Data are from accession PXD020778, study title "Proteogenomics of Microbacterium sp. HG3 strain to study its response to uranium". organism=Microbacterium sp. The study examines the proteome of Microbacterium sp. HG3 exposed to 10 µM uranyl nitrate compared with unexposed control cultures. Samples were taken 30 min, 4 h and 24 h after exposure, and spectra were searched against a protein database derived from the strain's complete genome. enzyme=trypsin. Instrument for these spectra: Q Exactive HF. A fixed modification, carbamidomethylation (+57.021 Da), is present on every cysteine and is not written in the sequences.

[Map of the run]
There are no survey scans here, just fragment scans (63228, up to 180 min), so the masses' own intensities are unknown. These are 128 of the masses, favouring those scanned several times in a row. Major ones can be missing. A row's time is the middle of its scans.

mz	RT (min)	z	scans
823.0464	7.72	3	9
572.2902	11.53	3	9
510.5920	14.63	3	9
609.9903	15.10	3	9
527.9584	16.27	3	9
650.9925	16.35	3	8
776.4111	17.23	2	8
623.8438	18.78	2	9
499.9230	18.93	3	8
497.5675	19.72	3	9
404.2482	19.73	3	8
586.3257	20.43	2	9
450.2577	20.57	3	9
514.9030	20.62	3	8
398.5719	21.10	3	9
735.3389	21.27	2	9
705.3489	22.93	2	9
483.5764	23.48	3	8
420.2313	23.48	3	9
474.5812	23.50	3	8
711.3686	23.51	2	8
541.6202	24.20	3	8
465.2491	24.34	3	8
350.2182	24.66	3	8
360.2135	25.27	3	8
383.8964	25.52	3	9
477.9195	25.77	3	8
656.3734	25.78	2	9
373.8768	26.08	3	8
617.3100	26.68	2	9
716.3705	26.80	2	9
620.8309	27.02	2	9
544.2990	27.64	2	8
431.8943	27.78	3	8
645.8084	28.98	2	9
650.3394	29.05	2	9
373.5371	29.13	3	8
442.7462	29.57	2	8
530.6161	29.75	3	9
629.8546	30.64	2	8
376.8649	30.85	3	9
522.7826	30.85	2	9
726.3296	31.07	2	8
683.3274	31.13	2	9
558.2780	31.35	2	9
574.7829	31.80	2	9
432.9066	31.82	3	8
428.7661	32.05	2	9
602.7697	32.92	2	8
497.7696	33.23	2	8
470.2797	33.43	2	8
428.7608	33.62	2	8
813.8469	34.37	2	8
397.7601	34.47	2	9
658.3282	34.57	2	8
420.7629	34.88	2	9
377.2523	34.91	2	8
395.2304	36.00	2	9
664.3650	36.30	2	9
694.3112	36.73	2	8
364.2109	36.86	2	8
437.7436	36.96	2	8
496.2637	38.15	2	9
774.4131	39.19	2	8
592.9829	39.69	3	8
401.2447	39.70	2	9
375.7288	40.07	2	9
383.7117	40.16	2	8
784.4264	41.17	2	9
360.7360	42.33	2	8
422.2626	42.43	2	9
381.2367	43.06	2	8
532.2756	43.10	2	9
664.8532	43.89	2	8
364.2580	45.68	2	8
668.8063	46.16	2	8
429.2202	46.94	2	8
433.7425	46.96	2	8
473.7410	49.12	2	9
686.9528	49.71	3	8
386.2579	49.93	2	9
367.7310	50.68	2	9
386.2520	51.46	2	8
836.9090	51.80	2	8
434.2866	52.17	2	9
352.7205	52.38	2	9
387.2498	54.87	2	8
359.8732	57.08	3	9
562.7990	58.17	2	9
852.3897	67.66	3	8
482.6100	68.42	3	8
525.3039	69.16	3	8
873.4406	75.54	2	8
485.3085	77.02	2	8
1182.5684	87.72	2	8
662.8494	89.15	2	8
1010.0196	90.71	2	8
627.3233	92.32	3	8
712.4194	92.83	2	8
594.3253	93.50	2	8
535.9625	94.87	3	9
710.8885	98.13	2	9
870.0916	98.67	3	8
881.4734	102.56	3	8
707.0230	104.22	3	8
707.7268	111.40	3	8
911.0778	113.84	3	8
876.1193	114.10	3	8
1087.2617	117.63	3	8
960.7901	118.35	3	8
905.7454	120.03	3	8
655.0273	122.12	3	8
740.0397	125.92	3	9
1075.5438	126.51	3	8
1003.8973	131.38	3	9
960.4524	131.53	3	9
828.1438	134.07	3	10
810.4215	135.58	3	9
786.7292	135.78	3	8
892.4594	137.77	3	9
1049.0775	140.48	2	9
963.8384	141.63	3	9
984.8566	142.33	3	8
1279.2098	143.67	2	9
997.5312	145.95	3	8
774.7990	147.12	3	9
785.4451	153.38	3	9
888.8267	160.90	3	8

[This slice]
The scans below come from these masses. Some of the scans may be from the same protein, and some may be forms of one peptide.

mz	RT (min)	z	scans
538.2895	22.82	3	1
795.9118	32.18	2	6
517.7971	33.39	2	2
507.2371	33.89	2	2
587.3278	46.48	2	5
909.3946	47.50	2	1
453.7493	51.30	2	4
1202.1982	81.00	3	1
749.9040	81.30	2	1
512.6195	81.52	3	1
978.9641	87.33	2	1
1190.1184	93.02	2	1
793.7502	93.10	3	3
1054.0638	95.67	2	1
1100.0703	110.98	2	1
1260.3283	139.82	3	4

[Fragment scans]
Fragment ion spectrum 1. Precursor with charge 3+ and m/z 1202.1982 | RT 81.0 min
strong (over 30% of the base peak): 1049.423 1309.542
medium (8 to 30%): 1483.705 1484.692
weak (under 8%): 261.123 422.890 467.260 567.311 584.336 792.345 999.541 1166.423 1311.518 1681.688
Peak labels: 792.345 [y8], 1049.423 [y10], 1309.542 [y12], 584.336 [b6], 999.541 [b10], 467.260 [b5-H2O], 567.311 [b6-NH3], 261.123 [int. PY]
Candidates, best first:
1) SLLGNVVTSQPCGTCEGYGTTIPYPCGTCGGQGR | 60%
Protein: Molecular chaperone DnaJ (dnaJ, A0ACD4BAN5, Microbacterium maritypicum), if the peptide is right

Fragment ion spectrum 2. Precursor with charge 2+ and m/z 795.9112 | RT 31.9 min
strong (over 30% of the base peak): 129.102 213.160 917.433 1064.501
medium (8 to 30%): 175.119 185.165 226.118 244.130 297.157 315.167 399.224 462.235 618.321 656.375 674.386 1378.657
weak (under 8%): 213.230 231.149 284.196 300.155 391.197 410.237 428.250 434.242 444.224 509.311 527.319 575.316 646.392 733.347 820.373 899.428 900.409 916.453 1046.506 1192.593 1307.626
Peak labels: 175.119 [y1], 618.321 [y5], 733.347 [y6], 820.373 [y7], 917.433 [y8], 1064.501 [y9], 1192.593 [y10], 1307.626 [y11], 1378.657 [y12], 213.160 [b2], 284.196 [b3], 399.224 [b4], 527.319 [b5], 674.386 [b6], 899.428 [y8-H2O], 900.409 [y8-NH3], 509.311 [b5-H2O], 656.375 [b6-H2O], 185.165 [a2], 646.392 [a6], 244.130 [int. DK], 300.155 [int. LAD], 315.167 [int. ADK], 391.197 [int. DKF], 428.250 [int. LADK], 462.235 [int. ADKF]
Candidates, best first:
1) VLADKFPSDTNVQ[Deamidated]R | 65%
2) VLADKFPSDTN[Deamidated]VQR | 30%
Too few site-determining ions to place the modification firmly.

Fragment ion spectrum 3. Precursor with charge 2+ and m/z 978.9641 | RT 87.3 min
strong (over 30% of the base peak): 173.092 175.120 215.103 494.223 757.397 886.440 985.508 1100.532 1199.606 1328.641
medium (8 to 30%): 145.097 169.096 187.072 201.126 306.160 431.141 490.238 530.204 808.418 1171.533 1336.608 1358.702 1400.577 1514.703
Peak labels: 175.120 [y1], 490.238 [y3], 757.397 [y6], 886.440 [y7], 985.508 [y8], 1100.532 [y9], 1199.606 [y10], 1328.641 [y11], 1514.703 [y13], 215.103 [b2], 169.096 [int. PA], 187.072 [int. GE], 431.141 [int. DGEE]
Candidates, best first:
1) VDIDGEEVDVEPAVWER | 99%
Protein: AAA family ATPase (F6W70_00530, A0AAD3X3S8, Microbacterium maritypicum)

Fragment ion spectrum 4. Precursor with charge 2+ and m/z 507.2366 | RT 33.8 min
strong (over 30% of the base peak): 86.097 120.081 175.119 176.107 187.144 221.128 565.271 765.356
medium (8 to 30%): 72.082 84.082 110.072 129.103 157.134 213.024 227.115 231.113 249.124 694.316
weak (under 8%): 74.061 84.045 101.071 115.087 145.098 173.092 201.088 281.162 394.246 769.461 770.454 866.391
Peak labels: 175.119 [y1], 565.271 [y5], 694.316 [y6], 765.356 [y7], 249.124 [b2], 231.113 [b2-H2O], 221.128 [a2], 145.098 [int. TA-CO], 173.092 [int. TA], 201.088 [int. AE], 74.061 [imm. T], 84.045 [imm. E-H2O], 120.081 [imm. F]
Candidates, best first:
1) FTAEGFGER | 99%

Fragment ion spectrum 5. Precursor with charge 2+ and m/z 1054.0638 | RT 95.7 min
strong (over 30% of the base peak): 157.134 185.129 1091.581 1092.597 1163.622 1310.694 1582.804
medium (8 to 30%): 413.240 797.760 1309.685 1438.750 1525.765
Peak labels: 1091.581 [y10], 1309.685 [y12], 185.129 [b2], 413.240 [b4], 157.134 [a2]
Candidates, best first:
1) AIIDLGSGAFAPGQTYVALSR | 60%
Protein: AAA family ATPase (F6W70_00530, A0AAD3X3S8, Microbacterium maritypicum), if the peptide is right

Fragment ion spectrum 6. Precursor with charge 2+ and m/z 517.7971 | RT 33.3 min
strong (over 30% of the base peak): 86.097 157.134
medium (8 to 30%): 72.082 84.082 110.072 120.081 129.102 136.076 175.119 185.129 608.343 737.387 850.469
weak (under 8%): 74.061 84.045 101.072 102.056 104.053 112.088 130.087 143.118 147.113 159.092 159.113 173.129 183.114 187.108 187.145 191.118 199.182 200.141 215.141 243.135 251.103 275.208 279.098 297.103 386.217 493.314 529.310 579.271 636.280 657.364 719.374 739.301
Peak labels: 147.113 [y1], 275.208 [y2], 493.314 [y4], 608.343 [y5], 737.387 [y6], 850.469 [y7], 185.129 [b2], 129.102 [y1-H2O], 130.087 [y1-NH3], 719.374 [y6-H2O], 157.134 [a2], 200.141 [int. AK], 215.141 [int. IE-CO], 243.135 [int. IE], 84.045 [imm. E-H2O], 84.082 [imm. K-NH3], 86.097 [imm. L/I], 102.056 [imm. E], 120.081 [imm. F]
Candidates, best first:
1) ALIEDFAKK | 99%
Protein: Molecular chaperone DnaJ (dnaJ, A0ACD4BAN5, Microbacterium maritypicum)

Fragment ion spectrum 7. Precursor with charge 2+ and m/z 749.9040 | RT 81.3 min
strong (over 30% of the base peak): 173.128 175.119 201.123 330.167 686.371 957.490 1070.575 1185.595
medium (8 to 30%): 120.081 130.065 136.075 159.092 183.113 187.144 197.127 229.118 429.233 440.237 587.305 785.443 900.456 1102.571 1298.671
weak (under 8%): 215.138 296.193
Peak labels: 175.119 [y1], 440.237 [y4], 587.305 [y5], 686.371 [y6], 785.443 [y7], 900.456 [y8], 957.490 [y9], 1070.575 [y10], 1185.595 [y11], 1298.671 [y12], 201.123 [b2], 429.233 [b4], 183.113 [b2-H2O], 296.193 [b3-H2O], 173.128 [a2], 187.144 [int. TL-CO], 197.127 [int. TL-H2O], 215.138 [int. TL], 229.118 [int. LD], 330.167 [int. TLD], 120.081 [imm. F]
Candidates, best first:
1) VTLDLGDVVFGAHR | 99%
Protein: Molecular chaperone DnaJ (dnaJ, A0ACD4BAN5, Microbacterium maritypicum)

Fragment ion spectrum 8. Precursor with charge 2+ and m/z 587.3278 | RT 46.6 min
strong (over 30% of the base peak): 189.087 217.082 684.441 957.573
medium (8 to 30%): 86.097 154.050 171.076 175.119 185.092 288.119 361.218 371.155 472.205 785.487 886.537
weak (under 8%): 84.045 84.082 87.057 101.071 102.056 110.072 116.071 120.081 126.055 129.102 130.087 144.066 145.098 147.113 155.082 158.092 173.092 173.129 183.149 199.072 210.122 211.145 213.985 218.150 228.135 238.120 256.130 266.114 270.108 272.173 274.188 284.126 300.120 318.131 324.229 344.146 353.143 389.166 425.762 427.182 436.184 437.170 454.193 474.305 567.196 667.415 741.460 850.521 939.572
Peak labels: 175.119 [y1], 274.188 [y2], 361.218 [y3], 474.305 [y4], 684.441 [y6], 785.487 [y7], 886.537 [y8], 957.573 [y9], 217.082 [b2], 288.119 [b3], 389.166 [b4], 158.092 [y1-NH3], 667.415 [y6-NH3], 939.572 [y9-H2O], 199.072 [b2-H2O], 270.108 [b3-H2O], 371.155 [b4-H2O], 472.205 [b5-H2O], 189.087 [a2], 145.098 [int. AT-CO], 155.082 [int. AT-H2O], 173.092 [int. AT], 183.149 [int. PL-CO], 211.145 [int. PL], 324.229 [int. PLL], 84.045 [imm. E-H2O], 86.097 [imm. L/I], 102.056 [imm. E]
Candidates, best first:
1) SEATTPLLSVR | 99%

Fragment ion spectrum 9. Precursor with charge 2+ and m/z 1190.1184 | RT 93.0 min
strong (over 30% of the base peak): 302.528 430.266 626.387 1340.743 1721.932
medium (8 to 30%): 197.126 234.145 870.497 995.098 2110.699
Peak labels: 234.145 [y2], 430.266 [y4], 626.387 [y6]
Candidates, best first:
1) LDVSDEPANVEEIVATAPVPVSK | 60%

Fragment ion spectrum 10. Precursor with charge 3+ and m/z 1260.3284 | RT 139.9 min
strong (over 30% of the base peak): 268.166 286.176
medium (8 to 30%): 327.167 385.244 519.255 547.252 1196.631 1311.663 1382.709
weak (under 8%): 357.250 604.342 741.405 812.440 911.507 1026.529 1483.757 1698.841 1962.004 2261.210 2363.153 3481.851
Peak labels: 604.342 [y5], 741.405 [y6], 812.440 [y7], 911.507 [y8], 1026.529 [y9], 1196.631 [y11], 1311.663 [y12], 1382.709 [y13], 1483.757 [y14], 1962.004 [y18], 286.176 [b3], 385.244 [b4], 268.166 [b3-H2O], 357.250 [a4], 327.167 [int. PQT], 547.252 [int. PQTGY]
Candidates, best first:
1) ATIVPQTGYPYLIETAVTYTLTADGIDVAHTLTNR | 90%

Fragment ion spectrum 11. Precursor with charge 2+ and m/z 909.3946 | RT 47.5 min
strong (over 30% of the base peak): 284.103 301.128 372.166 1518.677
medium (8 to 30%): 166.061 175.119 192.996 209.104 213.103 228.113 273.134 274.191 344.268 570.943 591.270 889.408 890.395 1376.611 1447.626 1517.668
Peak labels: 175.119 [y1], 889.408 [y6], 1517.668 [y12], 301.128 [b2], 372.166 [b3], 273.134 [a2], 209.104 [int. HA]
Candidates, best first:
1) YHAAEIEDWDEFHR | 90%

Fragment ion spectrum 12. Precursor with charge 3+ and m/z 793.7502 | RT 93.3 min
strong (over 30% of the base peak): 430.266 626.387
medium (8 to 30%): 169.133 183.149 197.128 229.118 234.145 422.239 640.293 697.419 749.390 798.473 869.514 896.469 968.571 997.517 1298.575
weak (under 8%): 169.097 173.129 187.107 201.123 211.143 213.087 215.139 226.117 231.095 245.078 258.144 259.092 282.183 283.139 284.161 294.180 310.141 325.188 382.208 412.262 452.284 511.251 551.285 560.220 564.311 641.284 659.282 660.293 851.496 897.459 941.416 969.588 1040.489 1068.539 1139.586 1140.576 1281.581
Peak labels: 234.145 [y2], 430.266 [y4], 626.387 [y6], 697.419 [y7], 798.473 [y8], 869.514 [y9], 968.571 [y10], 229.118 [b2], 659.282 [b6], 941.416 [b9], 1040.489 [b10], 1298.575 [b12], 851.496 [y9-H2O], 641.284 [b6-H2O], 201.123 [a2], 169.097 [int. PA], 169.133 [int. PV-CO], 187.107 [int. VS], 197.128 [int. PV], 231.095 [int. EE-CO], 245.078 [int. DE], 259.092 [int. EE], 283.139 [int. PAN], 284.161 [int. PVS], 294.180 [int. PVP], 382.208 [int. PANV], 511.251 [int. PANVE], 640.293 [int. PANVEE]
Candidates, best first:
1) LDVSDEPANVEEIVATAPVPVSK | 99%

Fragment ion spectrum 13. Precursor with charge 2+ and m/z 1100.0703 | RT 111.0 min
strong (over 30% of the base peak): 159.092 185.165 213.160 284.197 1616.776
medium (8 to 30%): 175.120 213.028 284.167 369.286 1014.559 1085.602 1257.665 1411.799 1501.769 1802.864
Peak labels: 1014.559 [y9], 1085.602 [y10], 1257.665 [y12], 1501.769 [y14], 1616.776 [y15], 1802.864 [y16], 213.160 [b2], 284.197 [b3], 185.165 [a2], 159.092 [imm. W]
Candidates, best first:
1) IVALWDEDATALNDRVLDLG | 90%

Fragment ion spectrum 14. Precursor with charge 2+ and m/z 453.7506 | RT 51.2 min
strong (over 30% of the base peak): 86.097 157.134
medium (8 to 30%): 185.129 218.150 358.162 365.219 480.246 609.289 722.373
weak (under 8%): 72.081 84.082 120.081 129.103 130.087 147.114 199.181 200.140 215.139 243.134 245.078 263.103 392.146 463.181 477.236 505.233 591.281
Relative to scan 6, this peptide measures about 128.09 Da lighter. Recurring here: that scan's b2 and y1. Shifted by that mass: scan 6's y4 to 365.219 (y3 here), y5 to 480.246 (y4 here), y6 to 609.289 (y5 here), y7 to 722.373 (y6 here).
Peak labels: 147.114 [y1], 218.150 [y2], 365.219 [y3], 480.246 [y4], 609.289 [y5], 722.373 [y6], 185.129 [b2], 129.103 [y1-H2O], 130.087 [y1-NH3], 200.140 [y2-H2O], 591.281 [y5-H2O], 157.134 [a2], 215.139 [int. IE-CO], 243.134 [int. IE], 245.078 [int. ED], 263.103 [int. DF], 358.162 [int. IED], 392.146 [int. EDF], 463.181 [int. EDFA], 505.233 [int. IEDF], 84.082 [imm. K-NH3], 86.097 [imm. L/I], 120.081 [imm. F]
Candidates, best first:
1) ALIEDFAK | 99%
Protein: Molecular chaperone DnaJ (dnaJ, A0ACD4BAN5, Microbacterium maritypicum)

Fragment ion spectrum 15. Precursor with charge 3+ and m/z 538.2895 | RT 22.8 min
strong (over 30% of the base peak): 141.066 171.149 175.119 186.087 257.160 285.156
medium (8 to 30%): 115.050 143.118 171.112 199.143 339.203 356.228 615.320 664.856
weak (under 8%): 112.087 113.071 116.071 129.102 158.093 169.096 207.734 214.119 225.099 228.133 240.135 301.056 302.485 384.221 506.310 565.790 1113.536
Peak labels: 175.119 [y1], 506.310 [y4], 565.790 [y9(2+)], 615.320 [y10(2+)], 664.856 [y11(2+)], 115.050 [b2], 186.087 [b3], 285.156 [b4], 384.221 [b5], 1113.536 [y9-NH3], 158.093 [a3], 257.160 [a4], 356.228 [a5], 143.118 [int. AV-CO], 171.112 [int. AV], 171.149 [int. VV-CO], 199.143 [int. VV], 225.099 [int. SH], 228.133 [int. GAV], 112.087 [imm. R-NH3]
Candidates, best first:
1) GGAVVVSHDREFLAR | 99%

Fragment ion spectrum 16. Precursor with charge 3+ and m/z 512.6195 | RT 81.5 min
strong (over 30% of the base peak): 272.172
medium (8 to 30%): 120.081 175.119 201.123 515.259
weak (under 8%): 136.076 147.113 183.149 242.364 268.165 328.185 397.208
Peak labels: 175.119 [y1], 272.172 [y2], 515.259 [y5], 328.185 [b3], 201.123 [a2], 268.165 [int. PLG], 397.208 [int. PLGE]
Candidates, best first:
1) EVVLPLGEAIGADPR | 90%

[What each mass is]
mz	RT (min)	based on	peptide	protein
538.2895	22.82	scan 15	GGAVVVSHDREFLAR	-
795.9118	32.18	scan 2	VLADKFPSDTNVQ[Deamidated]R (site uncertain)	-
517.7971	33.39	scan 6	ALIEDFAKK	dnaJ
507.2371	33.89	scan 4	FTAEGFGER	-
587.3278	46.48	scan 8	SEATTPLLSVR	-
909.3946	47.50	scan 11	YHAAEIEDWDEFHR	-
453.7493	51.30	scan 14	ALIEDFAK	dnaJ
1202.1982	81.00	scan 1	SLLGNVVTSQPCGTCEGYGTTIPYPCGTCGGQGR (uncertain)	dnaJ, if the peptide is right
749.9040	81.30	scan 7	VTLDLGDVVFGAHR	dnaJ
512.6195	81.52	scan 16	EVVLPLGEAIGADPR	-
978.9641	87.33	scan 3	VDIDGEEVDVEPAVWER	AAA family ATPase (A0AAD3X3S8)
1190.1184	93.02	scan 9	LDVSDEPANVEEIVATAPVPVSK (uncertain)	-
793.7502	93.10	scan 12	LDVSDEPANVEEIVATAPVPVSK	-
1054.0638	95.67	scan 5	AIIDLGSGAFAPGQTYVALSR (uncertain)	AAA family ATPase (A0AAD3X3S8), if the peptide is right
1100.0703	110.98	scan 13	IVALWDEDATALNDRVLDLG	-
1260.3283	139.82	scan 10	ATIVPQTGYPYLIETAVTYTLTADGIDVAHTLTNR	-

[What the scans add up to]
- Scans 6, 7 and 14: 3 peptides of Molecular chaperone DnaJ (dnaJ, A0ACD4BAN5, Microbacterium maritypicum). These scans cover residues 115-128 and 337-345 of its 371 residues. Scan 1 may belong here too.